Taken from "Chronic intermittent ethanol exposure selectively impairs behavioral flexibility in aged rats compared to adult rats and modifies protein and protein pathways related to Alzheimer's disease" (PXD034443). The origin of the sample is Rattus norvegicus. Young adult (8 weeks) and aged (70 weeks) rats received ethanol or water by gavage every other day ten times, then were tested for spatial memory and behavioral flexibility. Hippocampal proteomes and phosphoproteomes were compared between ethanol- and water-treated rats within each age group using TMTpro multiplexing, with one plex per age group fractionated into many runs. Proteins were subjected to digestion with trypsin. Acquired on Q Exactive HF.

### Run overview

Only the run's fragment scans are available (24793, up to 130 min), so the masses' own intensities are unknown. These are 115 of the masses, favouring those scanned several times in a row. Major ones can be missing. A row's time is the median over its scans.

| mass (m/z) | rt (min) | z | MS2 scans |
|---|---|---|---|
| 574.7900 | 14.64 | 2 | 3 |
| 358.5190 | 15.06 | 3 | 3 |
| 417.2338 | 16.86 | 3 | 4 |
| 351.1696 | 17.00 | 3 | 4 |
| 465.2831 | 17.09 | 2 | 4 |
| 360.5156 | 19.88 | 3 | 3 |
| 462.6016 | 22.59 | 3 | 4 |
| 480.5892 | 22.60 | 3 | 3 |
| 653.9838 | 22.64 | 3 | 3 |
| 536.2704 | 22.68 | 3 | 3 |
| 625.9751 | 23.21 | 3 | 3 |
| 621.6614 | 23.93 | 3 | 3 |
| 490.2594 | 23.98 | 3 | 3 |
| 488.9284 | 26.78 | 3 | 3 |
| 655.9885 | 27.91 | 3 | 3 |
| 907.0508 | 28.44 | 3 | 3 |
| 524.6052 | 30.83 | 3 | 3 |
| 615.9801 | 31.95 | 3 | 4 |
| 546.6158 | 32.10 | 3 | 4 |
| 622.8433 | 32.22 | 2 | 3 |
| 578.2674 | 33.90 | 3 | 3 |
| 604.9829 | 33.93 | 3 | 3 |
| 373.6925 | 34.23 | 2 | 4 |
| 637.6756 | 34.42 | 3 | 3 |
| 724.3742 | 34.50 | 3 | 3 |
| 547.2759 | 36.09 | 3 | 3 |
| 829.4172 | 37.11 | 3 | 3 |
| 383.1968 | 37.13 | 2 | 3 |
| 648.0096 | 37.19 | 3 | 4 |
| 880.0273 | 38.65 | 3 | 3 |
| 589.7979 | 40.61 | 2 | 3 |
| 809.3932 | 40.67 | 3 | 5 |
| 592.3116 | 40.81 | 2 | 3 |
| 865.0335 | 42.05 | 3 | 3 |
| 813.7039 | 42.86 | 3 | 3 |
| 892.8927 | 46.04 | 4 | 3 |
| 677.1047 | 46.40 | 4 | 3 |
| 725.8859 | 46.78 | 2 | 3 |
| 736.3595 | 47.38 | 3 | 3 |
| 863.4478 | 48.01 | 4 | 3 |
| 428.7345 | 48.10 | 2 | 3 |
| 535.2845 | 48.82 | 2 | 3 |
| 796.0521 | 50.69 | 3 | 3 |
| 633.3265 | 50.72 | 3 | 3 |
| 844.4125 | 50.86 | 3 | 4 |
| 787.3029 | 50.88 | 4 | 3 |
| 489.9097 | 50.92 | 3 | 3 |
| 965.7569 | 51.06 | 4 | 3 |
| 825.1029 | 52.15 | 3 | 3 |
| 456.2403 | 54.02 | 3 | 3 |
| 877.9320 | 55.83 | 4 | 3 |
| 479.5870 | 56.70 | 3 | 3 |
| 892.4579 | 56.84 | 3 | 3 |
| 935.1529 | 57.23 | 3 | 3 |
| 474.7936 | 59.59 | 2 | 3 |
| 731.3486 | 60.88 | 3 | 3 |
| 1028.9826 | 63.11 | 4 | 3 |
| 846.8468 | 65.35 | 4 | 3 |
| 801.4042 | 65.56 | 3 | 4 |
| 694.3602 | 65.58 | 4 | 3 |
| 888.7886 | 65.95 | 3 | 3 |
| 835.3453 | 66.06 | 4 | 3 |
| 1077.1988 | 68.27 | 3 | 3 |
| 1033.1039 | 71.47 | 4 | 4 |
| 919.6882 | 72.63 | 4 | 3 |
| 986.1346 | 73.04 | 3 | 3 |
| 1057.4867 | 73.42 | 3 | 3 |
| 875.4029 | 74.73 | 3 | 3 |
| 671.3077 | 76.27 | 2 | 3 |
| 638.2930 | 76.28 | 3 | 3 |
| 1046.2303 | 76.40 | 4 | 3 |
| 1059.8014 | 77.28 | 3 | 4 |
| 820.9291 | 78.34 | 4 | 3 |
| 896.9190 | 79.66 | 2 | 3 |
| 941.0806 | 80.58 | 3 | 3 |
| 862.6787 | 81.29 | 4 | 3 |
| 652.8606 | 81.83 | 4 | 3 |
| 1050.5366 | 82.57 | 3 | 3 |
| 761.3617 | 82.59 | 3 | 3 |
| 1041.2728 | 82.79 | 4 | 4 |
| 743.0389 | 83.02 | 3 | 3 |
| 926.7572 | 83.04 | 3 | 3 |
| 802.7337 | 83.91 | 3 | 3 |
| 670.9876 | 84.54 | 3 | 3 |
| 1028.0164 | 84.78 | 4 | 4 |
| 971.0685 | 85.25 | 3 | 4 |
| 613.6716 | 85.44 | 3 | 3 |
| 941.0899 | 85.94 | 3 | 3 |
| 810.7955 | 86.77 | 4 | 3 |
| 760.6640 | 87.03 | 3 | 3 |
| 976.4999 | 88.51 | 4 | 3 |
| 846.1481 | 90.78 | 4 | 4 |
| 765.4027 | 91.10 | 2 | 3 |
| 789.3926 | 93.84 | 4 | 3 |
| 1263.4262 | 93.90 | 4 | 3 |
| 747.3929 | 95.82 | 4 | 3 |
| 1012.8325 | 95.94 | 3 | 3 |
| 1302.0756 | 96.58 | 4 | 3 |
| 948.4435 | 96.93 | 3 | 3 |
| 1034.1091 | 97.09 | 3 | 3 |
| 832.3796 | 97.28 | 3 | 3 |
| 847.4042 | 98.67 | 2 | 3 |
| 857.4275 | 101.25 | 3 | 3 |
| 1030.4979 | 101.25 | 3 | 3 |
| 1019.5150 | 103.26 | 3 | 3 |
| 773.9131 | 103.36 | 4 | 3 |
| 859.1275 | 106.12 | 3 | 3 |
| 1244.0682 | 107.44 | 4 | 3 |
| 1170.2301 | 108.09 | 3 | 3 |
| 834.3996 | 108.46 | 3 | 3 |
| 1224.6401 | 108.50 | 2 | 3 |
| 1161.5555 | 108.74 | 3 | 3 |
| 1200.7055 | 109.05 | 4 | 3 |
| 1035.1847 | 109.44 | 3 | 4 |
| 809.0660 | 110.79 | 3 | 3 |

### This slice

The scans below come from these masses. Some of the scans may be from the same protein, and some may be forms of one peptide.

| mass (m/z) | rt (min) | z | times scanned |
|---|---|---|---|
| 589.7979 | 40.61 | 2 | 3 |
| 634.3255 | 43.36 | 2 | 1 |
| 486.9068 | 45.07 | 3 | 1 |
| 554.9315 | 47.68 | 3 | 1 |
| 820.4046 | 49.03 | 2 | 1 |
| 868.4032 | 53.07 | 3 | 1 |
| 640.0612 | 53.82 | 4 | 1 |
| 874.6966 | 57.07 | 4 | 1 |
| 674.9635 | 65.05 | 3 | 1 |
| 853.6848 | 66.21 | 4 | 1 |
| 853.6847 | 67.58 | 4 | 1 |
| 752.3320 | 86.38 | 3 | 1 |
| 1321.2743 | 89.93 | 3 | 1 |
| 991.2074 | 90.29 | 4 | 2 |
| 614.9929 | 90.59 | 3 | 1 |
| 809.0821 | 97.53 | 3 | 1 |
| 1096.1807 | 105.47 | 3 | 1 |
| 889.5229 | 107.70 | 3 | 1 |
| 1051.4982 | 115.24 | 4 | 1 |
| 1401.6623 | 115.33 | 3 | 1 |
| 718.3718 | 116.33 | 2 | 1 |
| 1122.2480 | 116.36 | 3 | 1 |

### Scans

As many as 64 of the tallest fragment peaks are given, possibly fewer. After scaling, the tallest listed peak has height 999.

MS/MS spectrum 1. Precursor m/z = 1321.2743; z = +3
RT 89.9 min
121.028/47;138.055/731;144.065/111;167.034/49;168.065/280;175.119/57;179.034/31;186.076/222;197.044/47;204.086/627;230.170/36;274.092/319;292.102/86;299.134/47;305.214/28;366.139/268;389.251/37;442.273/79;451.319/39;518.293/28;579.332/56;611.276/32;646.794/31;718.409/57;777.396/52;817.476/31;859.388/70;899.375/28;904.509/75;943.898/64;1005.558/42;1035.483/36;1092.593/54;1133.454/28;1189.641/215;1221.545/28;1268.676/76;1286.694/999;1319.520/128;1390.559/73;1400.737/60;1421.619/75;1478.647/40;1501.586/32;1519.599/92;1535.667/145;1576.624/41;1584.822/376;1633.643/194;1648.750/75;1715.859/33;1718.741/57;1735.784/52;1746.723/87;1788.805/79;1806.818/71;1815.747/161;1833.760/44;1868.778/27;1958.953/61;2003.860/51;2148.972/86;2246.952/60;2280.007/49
Candidate sequences: {"[+304.2071]-HHS[+79.9663]EEEGEAEGGLSAVGGEMPSNPPSTSVSLETLR": 0.99}
Annotation:
  175.119 y1
  389.251 y3
  518.293 y4
  718.409 y6
  817.476 y7
  904.509 y8
  1005.558 y9
  1092.593 y10
  1189.641 y11
  1286.694 y12
  1400.737 y13
  1584.822 y15
  1715.859 y16
  1958.953 y19
  442.273 b1
  579.332 b2
  1133.454 b6
  1319.520 b8
  1390.559 b9
  1519.599 b10
  1576.624 b11
  1633.643 b12
  1746.723 b13
  1833.760 b14
  2003.860 b16
  2246.952 b19
  1268.676 y12-H2O
  777.396 b4-H3PO4
  1035.483 b6-H3PO4
  1221.545 b8-H3PO4
  611.276 b8-H3PO4(2+)
  646.794 b9-H3PO4(2+)
  1421.619 b10-H3PO4
  1501.586 b10-H2O
  1478.647 b11-H3PO4
  1535.667 b12-H3PO4
  1648.750 b13-H3PO4
  1735.784 b14-H3PO4
  1815.747 b14-H2O
  1806.818 b15-H3PO4
  943.898 b15-H2O(2+)
  2148.972 b19-H3PO4
  2280.007 b20-H3PO4
  1788.805 b33-H3PO4(2+)
  1718.741 a13
  299.134 PSN internal
  305.214 intact tag

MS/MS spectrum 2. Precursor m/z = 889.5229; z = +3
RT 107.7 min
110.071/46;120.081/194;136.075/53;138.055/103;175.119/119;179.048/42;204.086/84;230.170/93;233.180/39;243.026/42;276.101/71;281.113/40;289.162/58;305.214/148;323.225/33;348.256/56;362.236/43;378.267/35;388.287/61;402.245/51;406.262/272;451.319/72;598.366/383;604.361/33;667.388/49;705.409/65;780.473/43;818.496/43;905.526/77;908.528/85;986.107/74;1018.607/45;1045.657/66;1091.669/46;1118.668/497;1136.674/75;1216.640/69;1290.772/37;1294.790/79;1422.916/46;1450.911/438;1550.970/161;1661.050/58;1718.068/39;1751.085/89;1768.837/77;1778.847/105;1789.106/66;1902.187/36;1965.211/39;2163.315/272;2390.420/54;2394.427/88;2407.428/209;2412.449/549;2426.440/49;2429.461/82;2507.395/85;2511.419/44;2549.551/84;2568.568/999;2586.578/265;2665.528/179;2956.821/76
Candidate sequences: {"[+304.2071]-TPTTLSIK[+304.2071]PLGAIS[+79.9663]PVLNR": 0.99}
Annotation:
  175.119 y1
  289.162 y2
  402.245 y3
  598.366 y5
  1216.640 y11
  406.262 b1
  604.361 b3
  705.409 b4
  818.496 b5
  905.526 b6
  1018.607 b7
  1450.911 b8
  1661.050 b10
  1718.068 b11
  1789.106 b12
  1902.187 b13
  667.388 y6-H3PO4
  780.473 y7-H3PO4
  908.528 y9-H3PO4
  1118.668 y11-H3PO4
  1550.970 y12-H3PO4
  1751.085 y14-H3PO4
  1965.211 y16-H3PO4
  2163.315 y18-H3PO4
  986.107 b14-H3PO4(2+)
  378.267 a1
  1422.916 a8
  305.214 intact tag

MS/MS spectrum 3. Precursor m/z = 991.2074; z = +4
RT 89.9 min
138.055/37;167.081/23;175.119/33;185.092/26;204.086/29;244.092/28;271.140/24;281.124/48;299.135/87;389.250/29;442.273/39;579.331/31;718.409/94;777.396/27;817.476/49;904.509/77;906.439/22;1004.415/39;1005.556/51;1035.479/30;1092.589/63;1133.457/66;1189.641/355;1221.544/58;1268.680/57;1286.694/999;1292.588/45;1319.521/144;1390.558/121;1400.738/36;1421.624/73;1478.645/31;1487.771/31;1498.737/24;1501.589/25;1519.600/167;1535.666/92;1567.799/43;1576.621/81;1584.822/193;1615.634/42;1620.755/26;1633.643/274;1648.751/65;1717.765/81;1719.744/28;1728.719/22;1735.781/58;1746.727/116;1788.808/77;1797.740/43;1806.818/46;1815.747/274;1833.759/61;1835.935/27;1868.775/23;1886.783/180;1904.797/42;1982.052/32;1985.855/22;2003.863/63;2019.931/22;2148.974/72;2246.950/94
Same neutral mass as scan 1, in a different charge state and at about the same time. Recurring here: scan 1's y7, y8, y9, y10, y11, y12, y13 and y15.
Candidate sequences: {"[+304.2071]-HHS[+79.9663]EEEGEAEGGLSAVGGEMPSNPPSTSVSLETLR": 0.99}
Annotation:
  175.119 y1
  389.250 y3
  718.409 y6
  817.476 y7
  904.509 y8
  1005.556 y9
  1092.589 y10
  1189.641 y11
  1286.694 y12
  1400.738 y13
  1487.771 y14
  1584.822 y15
  442.273 b1
  579.331 b2
  1004.415 b5
  1133.457 b6
  1319.521 b8
  1390.558 b9
  1519.600 b10
  1576.621 b11
  1633.643 b12
  1746.727 b13
  1833.759 b14
  1904.797 b15
  2003.863 b16
  2246.950 b19
  1268.680 y12-H2O
  1567.799 y15-NH3
  777.396 b4-H3PO4
  906.439 b5-H3PO4
  1035.479 b6-H3PO4
  1221.544 b8-H3PO4
  1292.588 b9-H3PO4
  1421.624 b10-H3PO4
  1501.589 b10-H2O
  1478.645 b11-H3PO4
  1535.666 b12-H3PO4
  1615.634 b12-H2O
  1648.751 b13-H3PO4
  1728.719 b13-H2O
  1735.781 b14-H3PO4
  1815.747 b14-H2O
  1806.818 b15-H3PO4
  1886.783 b15-H2O
  1985.855 b16-H2O
  2019.931 b18-H3PO4
  2148.974 b19-H3PO4
  1788.808 b33-H3PO4(2+)
  167.081 PS-H2O internal
  185.092 PS internal
  244.092 EGG internal
  281.124 PSN-H2O internal
  299.135 PSN internal

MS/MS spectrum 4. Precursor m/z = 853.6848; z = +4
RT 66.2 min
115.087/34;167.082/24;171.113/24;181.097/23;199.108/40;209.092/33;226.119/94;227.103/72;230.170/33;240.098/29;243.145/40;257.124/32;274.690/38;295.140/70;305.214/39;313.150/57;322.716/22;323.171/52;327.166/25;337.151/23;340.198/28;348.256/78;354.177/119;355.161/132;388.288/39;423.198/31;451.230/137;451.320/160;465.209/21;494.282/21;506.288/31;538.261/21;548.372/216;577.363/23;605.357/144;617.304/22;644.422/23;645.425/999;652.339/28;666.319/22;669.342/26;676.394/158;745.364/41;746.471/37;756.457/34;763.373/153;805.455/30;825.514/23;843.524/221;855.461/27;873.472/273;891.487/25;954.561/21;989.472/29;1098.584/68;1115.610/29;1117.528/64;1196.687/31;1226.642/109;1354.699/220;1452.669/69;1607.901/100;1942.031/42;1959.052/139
Candidate sequences: {"[+304.2071]-GSGVAQS[+79.9663]PQQQPPQQPSQPQQPTPPK[+304.2071] picked at isotope +1": 0.98}
Annotation:
  451.320 y1
  548.372 y2
  274.690 y2(2+)
  645.425 y3
  746.471 y4
  843.524 y5
  1196.687 y8
  1959.052 y15
  506.288 b3
  605.357 b4
  676.394 b5
  1452.669 b11
  825.514 y5-H2O
  954.561 y6-NH3
  1942.031 y15-NH3
  873.472 b7-H3PO4
  1098.584 b9-H3PO4
  1226.642 b10-H3PO4
  1354.699 b11-H3PO4
  577.363 a4
  171.113 VA internal
  181.097 PT-H2O internal
  199.108 PT internal
  226.119 PQ internal
  257.124 QQ internal
  295.140 QPS-H2O internal
  313.150 QPS internal
  323.171 QPP internal
  327.166 QPT internal
  354.177 PQQ internal
  451.230 QQPP internal
  538.261 PQQPS internal
  666.319 PQQPSQ internal
  305.214 intact tag

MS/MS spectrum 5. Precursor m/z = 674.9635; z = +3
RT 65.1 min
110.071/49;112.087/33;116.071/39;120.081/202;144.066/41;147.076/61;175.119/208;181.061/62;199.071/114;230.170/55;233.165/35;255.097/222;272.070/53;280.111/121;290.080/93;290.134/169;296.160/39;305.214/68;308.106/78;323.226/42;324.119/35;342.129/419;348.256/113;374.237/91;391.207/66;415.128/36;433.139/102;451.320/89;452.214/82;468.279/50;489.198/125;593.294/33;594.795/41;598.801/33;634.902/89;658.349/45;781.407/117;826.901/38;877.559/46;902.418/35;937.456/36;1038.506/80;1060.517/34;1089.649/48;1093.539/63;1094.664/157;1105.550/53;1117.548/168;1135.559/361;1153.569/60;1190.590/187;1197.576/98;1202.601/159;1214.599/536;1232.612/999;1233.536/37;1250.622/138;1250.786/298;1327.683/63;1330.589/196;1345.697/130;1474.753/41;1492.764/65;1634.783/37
Candidate sequences: {"[+42.0106]-TEC[+57.0215]FLPPTSS[+79.9663]PSEHRR": 0.70, "[+42.0106]-TEC[+57.0215]FLPPTS[+79.9663]SPSEHRR": 0.20}
Annotation under the best match:
  175.119 y1
  468.279 y3
  781.407 y6
  391.207 y6(2+)
  1233.536 y10
  1330.589 y11
  144.066 b1
  433.139 b3
  937.456 y8-H3PO4
  1038.506 y9-H3PO4
  1135.559 y10-H3PO4
  1232.612 y11-H3PO4
  1345.697 y12-H3PO4
  1492.764 y13-H3PO4
  826.901 y14-H3PO4(2+)
  255.097 b2-H2O
  415.128 b3-H2O
  116.071 a1
  272.070 EC[+57.0215]-H2O internal
  280.111 C[+57.0215]F-CO internal
  290.080 EC[+57.0215] internal
  296.160 PPT internal
  308.106 C[+57.0215]F internal
  110.071 H immonium
  112.087 R-NH3 immonium
  120.081 F immonium

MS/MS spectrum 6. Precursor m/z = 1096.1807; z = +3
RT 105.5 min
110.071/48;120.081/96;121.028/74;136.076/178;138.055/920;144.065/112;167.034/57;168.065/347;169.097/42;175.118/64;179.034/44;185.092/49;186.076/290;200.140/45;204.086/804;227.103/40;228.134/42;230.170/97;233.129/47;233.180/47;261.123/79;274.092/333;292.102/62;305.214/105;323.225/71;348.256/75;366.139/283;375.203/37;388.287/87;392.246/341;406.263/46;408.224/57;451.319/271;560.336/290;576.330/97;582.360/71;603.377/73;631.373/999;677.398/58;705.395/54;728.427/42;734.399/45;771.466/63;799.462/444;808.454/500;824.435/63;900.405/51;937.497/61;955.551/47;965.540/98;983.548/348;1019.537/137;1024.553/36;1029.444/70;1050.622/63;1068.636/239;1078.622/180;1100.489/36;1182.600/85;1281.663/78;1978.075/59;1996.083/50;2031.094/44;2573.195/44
Candidate sequences: {"[+304.2071]-TTS[+79.9663]PEEAQTQPYIAM[+15.9949]DWEPEMK[+304.2071]": 0.80, "[+304.2071]-TT[+79.9663]SPEEAQTQPYIAM[+15.9949]DWEPEMK[+304.2071]": 0.10}
Annotation under the best match:
  451.319 y1
  582.360 y2
  808.454 y4
  937.497 y5
  406.263 b1
  900.405 b5
  1029.444 b6
  1100.489 b7
  576.330 b3-H3PO4
  136.076 Y immonium
  305.214 intact tag

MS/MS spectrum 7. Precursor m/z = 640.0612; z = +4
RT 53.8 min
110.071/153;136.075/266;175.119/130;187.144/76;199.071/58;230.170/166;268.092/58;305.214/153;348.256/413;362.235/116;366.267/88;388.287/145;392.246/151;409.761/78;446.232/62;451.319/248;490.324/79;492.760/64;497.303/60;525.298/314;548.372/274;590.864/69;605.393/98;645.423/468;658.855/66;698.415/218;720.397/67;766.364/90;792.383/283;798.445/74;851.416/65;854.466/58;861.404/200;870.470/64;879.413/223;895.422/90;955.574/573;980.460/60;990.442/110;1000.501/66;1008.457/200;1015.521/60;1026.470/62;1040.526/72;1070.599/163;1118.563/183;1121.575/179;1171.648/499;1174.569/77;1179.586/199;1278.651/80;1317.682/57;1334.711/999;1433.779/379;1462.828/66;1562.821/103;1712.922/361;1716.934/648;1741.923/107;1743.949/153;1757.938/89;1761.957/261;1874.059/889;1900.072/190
Candidate sequences: {"[+304.2071]-GYTS[+79.9663]DSEVYTDHGRPGK[+304.2071]": 0.45, "[+304.2071]-GYT[+79.9663]SDSEVYTDHGRPGK[+304.2071]": 0.30, "[+304.2071]-GYTSDS[+79.9663]EVYTDHGRPGK[+304.2071]": 0.25}
Annotation under the best match:
  451.319 y1
  605.393 y3
  409.761 y5(2+)
  955.574 y6
  1070.599 y7
  1171.648 y8
  1334.711 y9
  1433.779 y10
  1562.821 y11
  362.235 b1
  525.298 b2
  1317.682 y9-NH3
  658.855 y9-H2O(2+)
  1008.457 y15-NH3(2+)
  1026.470 b7-H3PO4
  497.303 a2
  110.071 H immonium
  136.075 Y immonium
  305.214 intact tag

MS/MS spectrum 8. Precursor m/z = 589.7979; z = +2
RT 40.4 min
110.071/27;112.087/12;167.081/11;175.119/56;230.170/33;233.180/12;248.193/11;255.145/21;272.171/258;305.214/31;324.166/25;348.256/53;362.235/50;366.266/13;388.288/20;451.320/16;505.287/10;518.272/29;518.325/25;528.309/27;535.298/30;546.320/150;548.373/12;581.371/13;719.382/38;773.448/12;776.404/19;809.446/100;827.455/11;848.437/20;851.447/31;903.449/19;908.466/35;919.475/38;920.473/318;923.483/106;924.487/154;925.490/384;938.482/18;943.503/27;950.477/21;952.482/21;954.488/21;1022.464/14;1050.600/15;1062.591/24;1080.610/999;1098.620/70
Candidate sequences: {"[+304.2071]-GPSPPS[+79.9663]PR": 0.98}
Annotation:
  175.119 y1
  272.171 y2
  362.235 b1
  546.320 b3
  255.145 y2-NH3
  535.298 y5-H3PO4
  719.382 y7-H3PO4
  528.309 b3-H2O
  809.446 b6-H3PO4
  518.325 a3
  112.087 R-NH3 immonium
  305.214 intact tag

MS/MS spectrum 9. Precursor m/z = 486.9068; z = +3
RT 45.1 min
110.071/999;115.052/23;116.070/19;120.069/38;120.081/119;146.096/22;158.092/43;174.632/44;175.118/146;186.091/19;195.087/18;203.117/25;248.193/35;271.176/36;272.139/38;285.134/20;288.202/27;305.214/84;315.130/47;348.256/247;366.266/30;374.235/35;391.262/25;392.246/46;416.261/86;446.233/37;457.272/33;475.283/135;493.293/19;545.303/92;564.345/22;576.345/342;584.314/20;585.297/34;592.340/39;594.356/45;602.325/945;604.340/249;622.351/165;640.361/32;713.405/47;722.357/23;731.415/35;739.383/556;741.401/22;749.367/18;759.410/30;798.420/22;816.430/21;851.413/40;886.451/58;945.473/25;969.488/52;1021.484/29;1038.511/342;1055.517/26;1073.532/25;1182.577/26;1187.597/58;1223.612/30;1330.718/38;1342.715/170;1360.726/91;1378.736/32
Candidate sequences: {"[+304.2071]-ST[+79.9663]FHGEQLR": 0.95, "[+304.2071]-S[+79.9663]TFHGEQLR": 0.05}
Annotation under the best match:
  175.118 y1
  288.202 y2
  416.261 y3
  545.303 y4
  602.325 y5
  739.383 y6
  886.451 y7
  392.246 b1
  158.092 y1-NH3
  271.176 y2-NH3
  584.314 y5-H2O
  585.297 y5-NH3
  722.357 y6-NH3
  969.488 y8-H3PO4
  475.283 b2-H3PO4
  622.351 b3-H3PO4
  759.410 b4-H3PO4
  816.430 b5-H3PO4
  945.473 b6-H3PO4
  1073.532 b7-H3PO4
  195.087 HG internal
  285.134 FH internal
  315.130 GEQ internal
  110.071 H immonium
  120.081 F immonium
  305.214 intact tag

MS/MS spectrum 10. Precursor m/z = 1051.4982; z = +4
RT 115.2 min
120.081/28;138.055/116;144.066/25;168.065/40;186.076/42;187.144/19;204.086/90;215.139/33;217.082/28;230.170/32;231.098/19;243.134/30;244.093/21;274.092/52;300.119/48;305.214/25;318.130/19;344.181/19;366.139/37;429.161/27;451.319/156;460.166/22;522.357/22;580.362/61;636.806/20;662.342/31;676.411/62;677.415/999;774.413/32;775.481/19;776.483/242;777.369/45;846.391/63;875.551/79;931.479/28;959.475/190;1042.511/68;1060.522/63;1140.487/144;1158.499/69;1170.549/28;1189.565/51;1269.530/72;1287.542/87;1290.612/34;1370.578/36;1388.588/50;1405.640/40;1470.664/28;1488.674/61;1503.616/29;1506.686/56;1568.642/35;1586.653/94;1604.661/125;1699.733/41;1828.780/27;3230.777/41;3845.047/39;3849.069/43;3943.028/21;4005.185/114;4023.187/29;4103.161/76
Candidate sequences: {"[+304.2071]-NQDDS[+79.9663]LTETDTLEITDQDMFGDASTSLVVPEK[+304.2071]": 0.90}
Annotation:
  451.319 y1
  580.362 y2
  677.415 y3
  776.483 y4
  875.551 y5
  662.342 b3
  777.369 b4
  1158.499 b7
  1287.542 b8
  1388.588 b9
  1503.616 b10
  1604.661 b11
  846.391 b5-H3PO4
  959.475 b6-H3PO4
  1060.522 b7-H3PO4
  1140.487 b7-H2O
  1189.565 b8-H3PO4
  1269.530 b8-H2O
  1290.612 b9-H3PO4
  1370.578 b9-H2O
  1405.640 b10-H3PO4
  1506.686 b11-H3PO4
  1586.653 b11-H2O
  1699.733 b12-H2O
  1828.780 b13-H2O
  187.144 LT-CO internal
  215.139 LT internal
  217.082 TD internal
  231.098 TE internal
  243.134 LE internal
  244.093 QD internal
  300.119 TDT-H2O internal
  318.130 TDT internal
  344.181 LTE internal
  460.166 TDQD internal
  120.081 F immonium
  305.214 intact tag

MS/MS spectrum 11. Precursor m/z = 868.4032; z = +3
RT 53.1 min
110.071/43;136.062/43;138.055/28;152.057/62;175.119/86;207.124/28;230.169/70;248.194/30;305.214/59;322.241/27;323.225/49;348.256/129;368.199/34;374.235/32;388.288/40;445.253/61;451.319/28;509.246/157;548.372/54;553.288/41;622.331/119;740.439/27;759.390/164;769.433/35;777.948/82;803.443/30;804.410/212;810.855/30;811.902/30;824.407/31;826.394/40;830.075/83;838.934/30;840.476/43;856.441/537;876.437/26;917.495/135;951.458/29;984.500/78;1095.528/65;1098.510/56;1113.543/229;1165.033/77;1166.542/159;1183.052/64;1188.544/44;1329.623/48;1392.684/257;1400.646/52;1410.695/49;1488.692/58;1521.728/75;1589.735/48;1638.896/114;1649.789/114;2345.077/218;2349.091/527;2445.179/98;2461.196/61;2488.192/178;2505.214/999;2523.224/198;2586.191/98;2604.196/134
Candidate sequences: {"[+304.2071]-C[+57.0215]RNS[+79.9663]ITSATDEQPHIGNYR": 0.95}
Annotation:
  175.119 y1
  509.246 y4
  622.331 y5
  759.390 y6
  856.441 y7
  984.500 y8
  1113.543 y9
  1329.623 y11
  1400.646 y12
  368.199 b3(2+)
  1095.528 y9-H2O
  804.410 b4-H3PO4
  917.495 b5-H3PO4
  1098.510 b6-H2O
  553.288 b7-H3PO4(2+)
  1392.684 b10-H3PO4
  1521.728 b11-H3PO4
  1649.789 b12-H3PO4
  110.071 H immonium
  305.214 intact tag

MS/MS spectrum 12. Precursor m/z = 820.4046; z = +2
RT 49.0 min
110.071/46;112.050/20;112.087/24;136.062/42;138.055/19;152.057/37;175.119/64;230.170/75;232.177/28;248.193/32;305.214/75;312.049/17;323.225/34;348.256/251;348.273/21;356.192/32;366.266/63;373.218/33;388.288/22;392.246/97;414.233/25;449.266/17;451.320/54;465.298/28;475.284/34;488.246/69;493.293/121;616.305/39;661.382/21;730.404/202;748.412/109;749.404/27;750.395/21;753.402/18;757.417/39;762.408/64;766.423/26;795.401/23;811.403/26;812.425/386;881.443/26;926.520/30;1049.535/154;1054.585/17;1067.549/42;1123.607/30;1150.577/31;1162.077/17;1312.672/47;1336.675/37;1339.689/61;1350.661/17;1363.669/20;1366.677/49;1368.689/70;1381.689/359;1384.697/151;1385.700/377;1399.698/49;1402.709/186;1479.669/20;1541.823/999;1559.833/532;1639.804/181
Candidate sequences: unknown

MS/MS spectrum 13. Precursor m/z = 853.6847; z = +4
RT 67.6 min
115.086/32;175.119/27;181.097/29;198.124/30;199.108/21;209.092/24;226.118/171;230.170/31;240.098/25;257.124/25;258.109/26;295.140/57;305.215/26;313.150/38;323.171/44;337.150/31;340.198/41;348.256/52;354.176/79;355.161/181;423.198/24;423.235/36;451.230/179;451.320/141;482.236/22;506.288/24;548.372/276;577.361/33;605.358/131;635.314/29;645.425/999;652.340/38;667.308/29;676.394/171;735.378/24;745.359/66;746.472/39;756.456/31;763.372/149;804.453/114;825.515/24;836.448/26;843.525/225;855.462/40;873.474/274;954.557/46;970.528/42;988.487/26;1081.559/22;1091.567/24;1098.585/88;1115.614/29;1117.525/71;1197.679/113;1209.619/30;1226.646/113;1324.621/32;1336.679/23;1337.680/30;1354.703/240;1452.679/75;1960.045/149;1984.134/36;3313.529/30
Candidate sequences: {"[+304.2071]-GSGVAQS[+79.9663]PQQQPPQQPSQPQ[+0.9840]QPTPPK[+304.2071]": 0.50, "[+304.2071]-GSGVAQS[+79.9663]PQQQPPQQPSQPQQ[+0.9840]PTPPK[+304.2071]": 0.35, "something else": 0.15}
Annotation under the best match:
  451.320 y1
  548.372 y2
  645.425 y3
  746.472 y4
  843.525 y5
  1197.679 y8
  1960.045 y15
  763.372 y25(4+)
  506.288 b3
  605.358 b4
  676.394 b5
  804.453 b6
  1324.621 b10
  1452.679 b11
  825.515 y5-H2O
  954.557 y6-NH3
  873.474 b7-H3PO4
  970.528 b8-H3PO4
  1098.585 b9-H3PO4
  1226.646 b10-H3PO4
  1354.703 b11-H3PO4
  577.361 a4
  181.097 PT-H2O internal
  198.124 PQ-CO internal
  199.108 PT internal
  226.118 PQ internal
  257.124 QQ internal
  258.109 Q[+0.9840]Q internal
  295.140 QPS-H2O internal
  313.150 QPS internal
  323.171 QPP internal
  354.176 PQQ internal
  355.161 QPQ[+0.9840] internal
  451.230 QQPP internal
  482.236 PQQQ internal
  635.314 PPQQPS internal
  667.308 PSQPQ[+0.9840]Q internal
  305.215 intact tag

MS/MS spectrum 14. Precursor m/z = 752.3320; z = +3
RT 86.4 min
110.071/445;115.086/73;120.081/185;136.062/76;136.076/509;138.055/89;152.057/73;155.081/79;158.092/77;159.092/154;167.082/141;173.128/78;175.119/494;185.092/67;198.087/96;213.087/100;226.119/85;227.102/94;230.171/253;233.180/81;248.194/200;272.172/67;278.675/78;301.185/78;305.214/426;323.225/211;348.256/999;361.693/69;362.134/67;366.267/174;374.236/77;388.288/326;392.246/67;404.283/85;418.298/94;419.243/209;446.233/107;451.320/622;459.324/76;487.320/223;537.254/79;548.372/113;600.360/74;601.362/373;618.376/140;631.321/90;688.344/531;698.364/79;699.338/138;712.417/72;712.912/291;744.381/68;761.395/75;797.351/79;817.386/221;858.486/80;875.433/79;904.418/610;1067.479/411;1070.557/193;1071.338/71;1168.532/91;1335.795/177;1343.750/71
Candidate sequences: {"[+304.2071]-S[+79.9663]LNC[+57.0215]NNTYSEGPDMLR": 0.99}
Annotation:
  175.119 y1
  419.243 y3
  631.321 y5
  688.344 y6
  817.386 y7
  904.418 y8
  1067.479 y9
  1168.532 y10
  699.338 b3
  158.092 y1-NH3
  487.320 b2-H3PO4
  601.362 b3-H3PO4
  761.395 b4-H3PO4
  875.433 b5-H3PO4
  136.076 Y immonium
  305.214 intact tag

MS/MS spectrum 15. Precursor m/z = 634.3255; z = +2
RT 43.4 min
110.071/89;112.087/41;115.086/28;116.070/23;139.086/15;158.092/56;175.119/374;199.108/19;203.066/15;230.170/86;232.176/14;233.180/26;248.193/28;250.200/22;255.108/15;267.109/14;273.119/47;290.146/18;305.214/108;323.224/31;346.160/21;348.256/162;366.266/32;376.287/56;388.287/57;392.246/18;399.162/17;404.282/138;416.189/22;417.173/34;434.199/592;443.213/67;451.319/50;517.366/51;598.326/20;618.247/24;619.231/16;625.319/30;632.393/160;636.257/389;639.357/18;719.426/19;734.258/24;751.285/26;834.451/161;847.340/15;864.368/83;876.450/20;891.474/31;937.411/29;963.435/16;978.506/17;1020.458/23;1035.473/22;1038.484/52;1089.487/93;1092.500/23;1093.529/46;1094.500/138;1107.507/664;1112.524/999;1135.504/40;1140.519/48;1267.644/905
Candidate sequences: {"[+304.2071]-VLDSDGSDR": 0.99}
Annotation:
  175.119 y1
  290.146 y2
  434.199 y4
  636.257 y6
  751.285 y7
  864.368 y8
  404.282 b1
  517.366 b2
  632.393 b3
  719.426 b4
  834.451 b5
  891.474 b6
  978.506 b7
  1093.529 b8
  158.092 y1-NH3
  273.119 y2-NH3
  416.189 y4-H2O
  417.173 y4-NH3
  618.247 y6-H2O
  619.231 y6-NH3
  734.258 y7-NH3
  847.340 y8-NH3
  376.287 a1
  625.319 p-H2O(2+)
  1267.644 p
  112.087 R-NH3 immonium
  305.214 intact tag

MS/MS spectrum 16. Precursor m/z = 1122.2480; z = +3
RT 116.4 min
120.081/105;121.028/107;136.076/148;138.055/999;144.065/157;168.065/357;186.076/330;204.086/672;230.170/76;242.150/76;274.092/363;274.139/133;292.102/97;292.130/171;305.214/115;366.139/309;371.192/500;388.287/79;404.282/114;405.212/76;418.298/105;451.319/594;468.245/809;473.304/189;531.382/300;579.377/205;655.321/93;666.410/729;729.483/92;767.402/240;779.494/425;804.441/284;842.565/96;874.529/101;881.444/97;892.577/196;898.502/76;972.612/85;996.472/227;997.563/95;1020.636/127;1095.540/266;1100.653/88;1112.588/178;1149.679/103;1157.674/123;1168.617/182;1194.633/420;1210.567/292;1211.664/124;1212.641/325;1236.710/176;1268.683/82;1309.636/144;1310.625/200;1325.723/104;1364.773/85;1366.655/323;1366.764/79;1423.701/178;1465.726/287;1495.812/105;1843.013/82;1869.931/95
Candidate sequences: {"[+304.2071]-VS[+79.9663]PVNDVDVGVYQLMQSEQLLSQK[+304.2071]": 0.99}
Annotation:
  451.319 y1
  579.377 y2
  666.410 y3
  779.494 y4
  892.577 y5
  1020.636 y6
  1149.679 y7
  1236.710 y8
  1364.773 y9
  1495.812 y10
  404.282 b1
  767.402 b4
  881.444 b5
  996.472 b6
  1095.540 b7
  1210.567 b8
  1309.636 b9
  1366.655 b10
  1465.726 b11
  1869.931 b14
  473.304 b2-H3PO4
  898.502 b6-H3PO4
  997.563 b7-H3PO4
  1112.588 b8-H3PO4
  1211.664 b9-H3PO4
  1268.683 b10-H3PO4
  242.150 QL internal
  292.130 YQ internal
  371.192 EQL internal
  405.212 YQL internal
  136.076 Y immonium
  305.214 intact tag

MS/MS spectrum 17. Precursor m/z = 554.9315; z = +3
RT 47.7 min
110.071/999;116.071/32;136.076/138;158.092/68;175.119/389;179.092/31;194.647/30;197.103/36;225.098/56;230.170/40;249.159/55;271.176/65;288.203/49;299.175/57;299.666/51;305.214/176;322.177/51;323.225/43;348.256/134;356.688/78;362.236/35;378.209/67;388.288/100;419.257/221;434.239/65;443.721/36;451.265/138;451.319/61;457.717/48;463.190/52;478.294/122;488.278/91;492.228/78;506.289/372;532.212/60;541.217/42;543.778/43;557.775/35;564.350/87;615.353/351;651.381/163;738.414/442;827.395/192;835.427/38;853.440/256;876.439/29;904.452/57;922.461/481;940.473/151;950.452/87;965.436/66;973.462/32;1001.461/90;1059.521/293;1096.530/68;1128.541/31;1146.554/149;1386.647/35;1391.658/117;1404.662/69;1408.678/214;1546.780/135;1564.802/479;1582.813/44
Candidate sequences: {"[+304.2071]-NSHS[+79.9663]DSSIYIR": 0.99}
Annotation:
  175.119 y1
  288.203 y2
  451.265 y3
  564.350 y4
  651.381 y5
  738.414 y6
  853.440 y7
  419.257 b1
  506.289 b2
  322.177 b3(2+)
  463.190 b5(2+)
  158.092 y1-NH3
  271.176 y2-NH3
  434.239 y3-NH3
  835.427 y7-H2O
  922.461 y8-H3PO4
  1059.521 y9-H3PO4
  1146.554 y10-H3PO4
  488.278 b2-H2O
  356.688 b4-H3PO4(2+)
  827.395 b5-H3PO4
  457.717 b6-H3PO4(2+)
  1001.461 b7-H3PO4
  541.217 b7-H2O(2+)
  557.775 b8-H3PO4(2+)
  478.294 a2
  615.353 a3
  197.103 SH-CO internal
  225.098 SH internal
  110.071 H immonium
  136.076 Y immonium
  305.214 intact tag

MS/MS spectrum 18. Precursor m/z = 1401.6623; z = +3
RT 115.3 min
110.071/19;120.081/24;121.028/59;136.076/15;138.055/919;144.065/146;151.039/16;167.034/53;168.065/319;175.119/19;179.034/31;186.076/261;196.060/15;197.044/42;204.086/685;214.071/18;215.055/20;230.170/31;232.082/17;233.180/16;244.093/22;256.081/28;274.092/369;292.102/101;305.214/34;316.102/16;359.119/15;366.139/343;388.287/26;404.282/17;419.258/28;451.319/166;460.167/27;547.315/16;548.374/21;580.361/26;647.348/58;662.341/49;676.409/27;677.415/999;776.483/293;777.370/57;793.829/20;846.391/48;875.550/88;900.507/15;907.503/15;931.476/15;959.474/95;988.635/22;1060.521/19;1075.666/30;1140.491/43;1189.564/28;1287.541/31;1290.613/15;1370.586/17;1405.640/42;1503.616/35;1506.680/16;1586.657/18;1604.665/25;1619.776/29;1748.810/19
Same neutral mass as scan 10, in a different charge state and at about the same time. The peaks in common include that scan's b8, b10, b11, y1, y2, y3, y4 and y5.
Candidate sequences: {"[+304.2071]-NQDDS[+79.9663]LTETDTLEITDQDMFGDASTSLVVPEK[+304.2071]": 0.98}
Annotation:
  451.319 y1
  580.361 y2
  677.415 y3
  776.483 y4
  875.550 y5
  988.635 y6
  1075.666 y7
  419.258 b1
  547.315 b2
  662.341 b3
  777.370 b4
  1287.541 b8
  1503.616 b10
  1604.665 b11
  846.391 b5-H3PO4
  959.474 b6-H3PO4
  1060.521 b7-H3PO4
  1140.491 b7-H2O
  1189.564 b8-H3PO4
  1290.613 b9-H3PO4
  1370.586 b9-H2O
  1405.640 b10-H3PO4
  1506.680 b11-H3PO4
  1586.657 b11-H2O
  1619.776 b12-H3PO4
  1748.810 b13-H3PO4
  244.093 GDA internal
  359.119 QDD internal
  460.167 TDQD internal
  120.081 F immonium
  305.214 intact tag

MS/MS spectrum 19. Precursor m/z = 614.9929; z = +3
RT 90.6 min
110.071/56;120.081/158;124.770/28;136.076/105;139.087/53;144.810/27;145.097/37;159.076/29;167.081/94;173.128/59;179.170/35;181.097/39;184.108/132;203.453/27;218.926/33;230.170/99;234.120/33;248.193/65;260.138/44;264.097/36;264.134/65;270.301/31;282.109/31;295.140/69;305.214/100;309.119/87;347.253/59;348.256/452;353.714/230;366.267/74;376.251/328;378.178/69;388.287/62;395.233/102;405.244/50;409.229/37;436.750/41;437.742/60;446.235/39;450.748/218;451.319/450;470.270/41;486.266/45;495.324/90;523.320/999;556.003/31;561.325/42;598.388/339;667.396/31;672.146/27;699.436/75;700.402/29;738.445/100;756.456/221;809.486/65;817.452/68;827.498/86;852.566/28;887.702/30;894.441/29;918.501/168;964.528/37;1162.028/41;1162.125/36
Candidate sequences: {"[+304.2071]-AFPS[+79.9663]QTAGTFK[+304.2071]": 0.95}
Annotation:
  451.319 y1
  598.388 y2
  699.436 y3
  756.456 y4
  827.498 y5
  376.251 b1
  523.320 b2
  738.445 y4-H2O
  809.486 y5-H2O
  405.244 y5-H2O(2+)
  817.452 b5-H3PO4
  918.501 b6-H3PO4
  348.256 a1
  495.324 a2
  159.076 GT internal
  120.081 F immonium
  305.214 intact tag

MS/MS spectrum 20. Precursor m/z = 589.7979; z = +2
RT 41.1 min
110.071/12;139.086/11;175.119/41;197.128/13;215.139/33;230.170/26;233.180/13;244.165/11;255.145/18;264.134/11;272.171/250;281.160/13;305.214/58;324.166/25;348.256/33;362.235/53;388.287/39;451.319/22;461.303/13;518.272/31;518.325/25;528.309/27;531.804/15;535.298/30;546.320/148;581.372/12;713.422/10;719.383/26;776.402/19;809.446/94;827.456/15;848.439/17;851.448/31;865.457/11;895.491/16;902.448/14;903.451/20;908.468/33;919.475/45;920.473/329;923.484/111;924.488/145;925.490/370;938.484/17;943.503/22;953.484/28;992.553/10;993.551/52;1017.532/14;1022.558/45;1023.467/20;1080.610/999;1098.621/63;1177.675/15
The same precursor as scan 8. Recurring here: that scan's b1, b3, y1 and y2.
Candidate sequences: {"[+304.2071]-GPSPPS[+79.9663]PR": 0.98}
Annotation:
  175.119 y1
  272.171 y2
  362.235 b1
  546.320 b3
  255.145 y2-NH3
  535.298 y5-H3PO4
  719.383 y7-H3PO4
  528.309 b3-H2O
  809.446 b6-H3PO4
  518.325 a3
  305.214 intact tag

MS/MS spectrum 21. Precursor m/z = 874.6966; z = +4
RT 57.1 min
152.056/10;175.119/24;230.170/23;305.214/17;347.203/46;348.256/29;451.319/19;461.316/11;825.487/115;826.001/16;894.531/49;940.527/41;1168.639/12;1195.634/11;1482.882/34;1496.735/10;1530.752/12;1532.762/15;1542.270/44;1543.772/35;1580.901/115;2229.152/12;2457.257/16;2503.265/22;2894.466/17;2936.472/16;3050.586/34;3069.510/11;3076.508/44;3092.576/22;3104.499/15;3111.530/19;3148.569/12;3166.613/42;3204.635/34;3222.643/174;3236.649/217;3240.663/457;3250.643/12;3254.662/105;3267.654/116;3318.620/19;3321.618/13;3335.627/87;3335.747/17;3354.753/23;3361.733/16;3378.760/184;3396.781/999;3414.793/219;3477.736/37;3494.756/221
Candidate sequences: {"[+304.2071]-RPQANS[+79.9663]VESEQK[+304.2071]EEWDK[+304.2071]DTAR": 0.80, "[+304.2071]-RPQANSVES[+79.9663]EQK[+304.2071]EEWDK[+304.2071]DTAR": 0.10}
Annotation under the best match:
  175.119 y1
  347.203 y3
  894.531 y5
  1195.634 y7
  461.316 b1
  3250.643 b19
  3321.618 b20
  940.527 b6-H3PO4
  1168.639 b8-H3PO4
  305.214 intact tag

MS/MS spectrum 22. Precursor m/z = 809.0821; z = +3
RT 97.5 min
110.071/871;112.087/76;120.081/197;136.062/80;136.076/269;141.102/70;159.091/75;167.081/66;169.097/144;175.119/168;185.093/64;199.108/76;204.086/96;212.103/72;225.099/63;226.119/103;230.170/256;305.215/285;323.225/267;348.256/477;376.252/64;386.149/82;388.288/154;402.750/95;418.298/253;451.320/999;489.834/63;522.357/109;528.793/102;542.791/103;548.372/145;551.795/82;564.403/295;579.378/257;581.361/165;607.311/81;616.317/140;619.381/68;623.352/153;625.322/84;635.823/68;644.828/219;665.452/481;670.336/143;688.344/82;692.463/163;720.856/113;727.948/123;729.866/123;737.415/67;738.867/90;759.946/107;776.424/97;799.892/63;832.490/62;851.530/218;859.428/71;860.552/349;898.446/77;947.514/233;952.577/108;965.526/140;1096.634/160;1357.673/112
Candidate sequences: {"[+304.2071]-LYSS[+79.9663]IDHEGSTWTIK[+304.2071]": 0.55, "[+304.2071]-LYS[+79.9663]SIDHEGSTWTIK[+304.2071]": 0.45}
Annotation under the best match:
  451.320 y1
  564.403 y2
  665.452 y3
  851.530 y4
  952.577 y5
  1096.634 y7
  418.298 b1
  581.361 b2
  737.415 b4-H3PO4
  965.526 b6-H3PO4
  551.795 b7-H3PO4(2+)
  616.317 b8-H3PO4(2+)
  644.828 b9-H3PO4(2+)
  688.344 b10-H3PO4(2+)
  738.867 b11-H3PO4(2+)
  776.424 p-H3PO4(3+)
  110.071 H immonium
  136.076 Y immonium
  159.091 W immonium
  305.215 intact tag

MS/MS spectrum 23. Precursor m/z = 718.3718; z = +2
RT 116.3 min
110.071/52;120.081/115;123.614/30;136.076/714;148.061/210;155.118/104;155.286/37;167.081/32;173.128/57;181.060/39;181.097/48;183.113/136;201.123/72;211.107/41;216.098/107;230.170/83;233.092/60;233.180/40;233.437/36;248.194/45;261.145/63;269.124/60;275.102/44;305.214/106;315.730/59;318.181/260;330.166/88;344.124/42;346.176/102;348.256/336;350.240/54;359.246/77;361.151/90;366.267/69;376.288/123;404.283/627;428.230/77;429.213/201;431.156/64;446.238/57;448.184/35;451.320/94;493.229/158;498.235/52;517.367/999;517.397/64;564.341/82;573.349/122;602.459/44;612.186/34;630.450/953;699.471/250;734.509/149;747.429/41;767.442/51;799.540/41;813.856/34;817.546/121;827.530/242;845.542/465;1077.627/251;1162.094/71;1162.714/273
Candidate sequences: {"[+304.2071]-VLLSQYS[+79.9663]LE": 0.98}
Annotation:
  148.061 y1
  261.145 y2
  404.283 b1
  517.367 b2
  630.450 b3
  845.542 b5
  330.166 y3-H3PO4
  493.229 y4-H3PO4
  699.471 b4-H2O
  827.530 b5-H2O
  1077.627 b7-H3PO4
  376.288 a1
  602.459 a3
  817.546 a5
  173.128 LS-CO internal
  183.113 LS-H2O internal
  201.123 LS internal
  216.098 SQ internal
  136.076 Y immonium
  305.214 intact tag

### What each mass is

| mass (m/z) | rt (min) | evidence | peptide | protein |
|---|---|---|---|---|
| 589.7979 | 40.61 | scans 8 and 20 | [+304.2071]-GPSPPS[+79.9663]PR | Clmn |
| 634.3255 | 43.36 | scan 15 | [+304.2071]-VLDSDGSDR | Baiap2 |
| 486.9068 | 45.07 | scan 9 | [+304.2071]-ST[+79.9663]FHGEQLR (site uncertain) | Mark1 |
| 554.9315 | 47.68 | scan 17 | [+304.2071]-NSHS[+79.9663]DSSIYIR | Clmn |
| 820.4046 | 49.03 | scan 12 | not assigned | - |
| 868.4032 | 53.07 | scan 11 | [+304.2071]-C[+57.0215]RNS[+79.9663]ITSATDEQPHIGNYR | Mark1 |
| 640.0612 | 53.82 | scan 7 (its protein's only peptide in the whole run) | [+304.2071]-GYTS[+79.9663]DSEVYTDHGRPGK[+304.2071] (site uncertain) | Gbf1 (rests on one peptide) |
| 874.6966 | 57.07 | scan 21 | [+304.2071]-RPQANS[+79.9663]VESEQK[+304.2071]EEWDK[+304.2071]DTAR (site uncertain) | Mark1 |
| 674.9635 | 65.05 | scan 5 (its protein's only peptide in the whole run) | [+42.0106]-TEC[+57.0215]FLPPTSS[+79.9663]PSEHRR (site uncertain) | Ralbp1 (rests on one peptide) |
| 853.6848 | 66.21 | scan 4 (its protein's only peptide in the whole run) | [+304.2071]-GSGVAQS[+79.9663]PQQQPPQQPSQPQQPTPPK[+304.2071] picked at isotope +1 | Pacs1 (rests on one peptide) |
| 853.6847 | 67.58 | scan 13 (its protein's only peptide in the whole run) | [+304.2071]-GSGVAQS[+79.9663]PQQQPPQQPSQPQ[+0.9840]QPTPPK[+304.2071] (uncertain) | Pacs1 (rests on one peptide) |
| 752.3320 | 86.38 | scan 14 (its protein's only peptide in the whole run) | [+304.2071]-S[+79.9663]LNC[+57.0215]NNTYSEGPDMLR | Celsr1 (rests on one peptide) |
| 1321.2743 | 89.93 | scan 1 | [+304.2071]-HHS[+79.9663]EEEGEAEGGLSAVGGEMPSNPPSTSVSLETLR | Clmn |
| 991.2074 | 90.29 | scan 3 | [+304.2071]-HHS[+79.9663]EEEGEAEGGLSAVGGEMPSNPPSTSVSLETLR | Clmn |
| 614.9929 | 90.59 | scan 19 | [+304.2071]-AFPS[+79.9663]QTAGTFK[+304.2071] | Baiap2 |
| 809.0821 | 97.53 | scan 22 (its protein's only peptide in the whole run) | [+304.2071]-LYSS[+79.9663]IDHEGSTWTIK[+304.2071] (site uncertain) | Nudcd1 (rests on one peptide) |
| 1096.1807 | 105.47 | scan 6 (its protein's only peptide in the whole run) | [+304.2071]-TTS[+79.9663]PEEAQTQPYIAM[+15.9949]DWEPEMK[+304.2071] (site uncertain) | Usp11 (rests on one peptide) |
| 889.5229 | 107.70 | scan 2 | [+304.2071]-TPTTLSIK[+304.2071]PLGAIS[+79.9663]PVLNR | Pdzd8 |
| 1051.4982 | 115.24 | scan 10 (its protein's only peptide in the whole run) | [+304.2071]-NQDDS[+79.9663]LTETDTLEITDQDMFGDASTSLVVPEK[+304.2071] | Pacs1 (rests on one peptide) |
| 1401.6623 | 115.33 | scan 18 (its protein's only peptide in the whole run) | [+304.2071]-NQDDS[+79.9663]LTETDTLEITDQDMFGDASTSLVVPEK[+304.2071] | Pacs1 (rests on one peptide) |
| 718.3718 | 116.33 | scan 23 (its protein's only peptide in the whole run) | [+304.2071]-VLLSQYS[+79.9663]LE | Uncharacterized LOC103692025 (A0ABK0LFT3) (rests on one peptide) |
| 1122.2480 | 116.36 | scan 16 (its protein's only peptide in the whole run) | [+304.2071]-VS[+79.9663]PVNDVDVGVYQLMQSEQLLSQK[+304.2071] | Chmp7 (rests on one peptide) |

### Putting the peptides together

- Scans 1, 3, 8, 17 and 20: 3 peptides of Calmin (Clmn, A0A8I5ZQ75). These scans cover residues 531-538, 676-710 and 922-932 of its 1079 residues.
- Scans 4, 10, 13 and 18: 2 peptides of Phosphofurin acidic cluster sorting protein 1 (Pacs1, O88588). These scans cover residues 22-47 and 445-476 of its 961 residues.
- Scans 9, 11 and 21: 3 peptides of Serine/threonine-protein kinase MARK1 (Mark1, O08678). These scans cover residues 43-61, 439-459 and 612-620 of its 793 residues.
- Scans 15 and 19: 2 peptides of BAR/IMD domain-containing adapter protein 2 (Baiap2, Q6GMN2). These scans cover residues 435-443 and 478-488 of its 535 residues.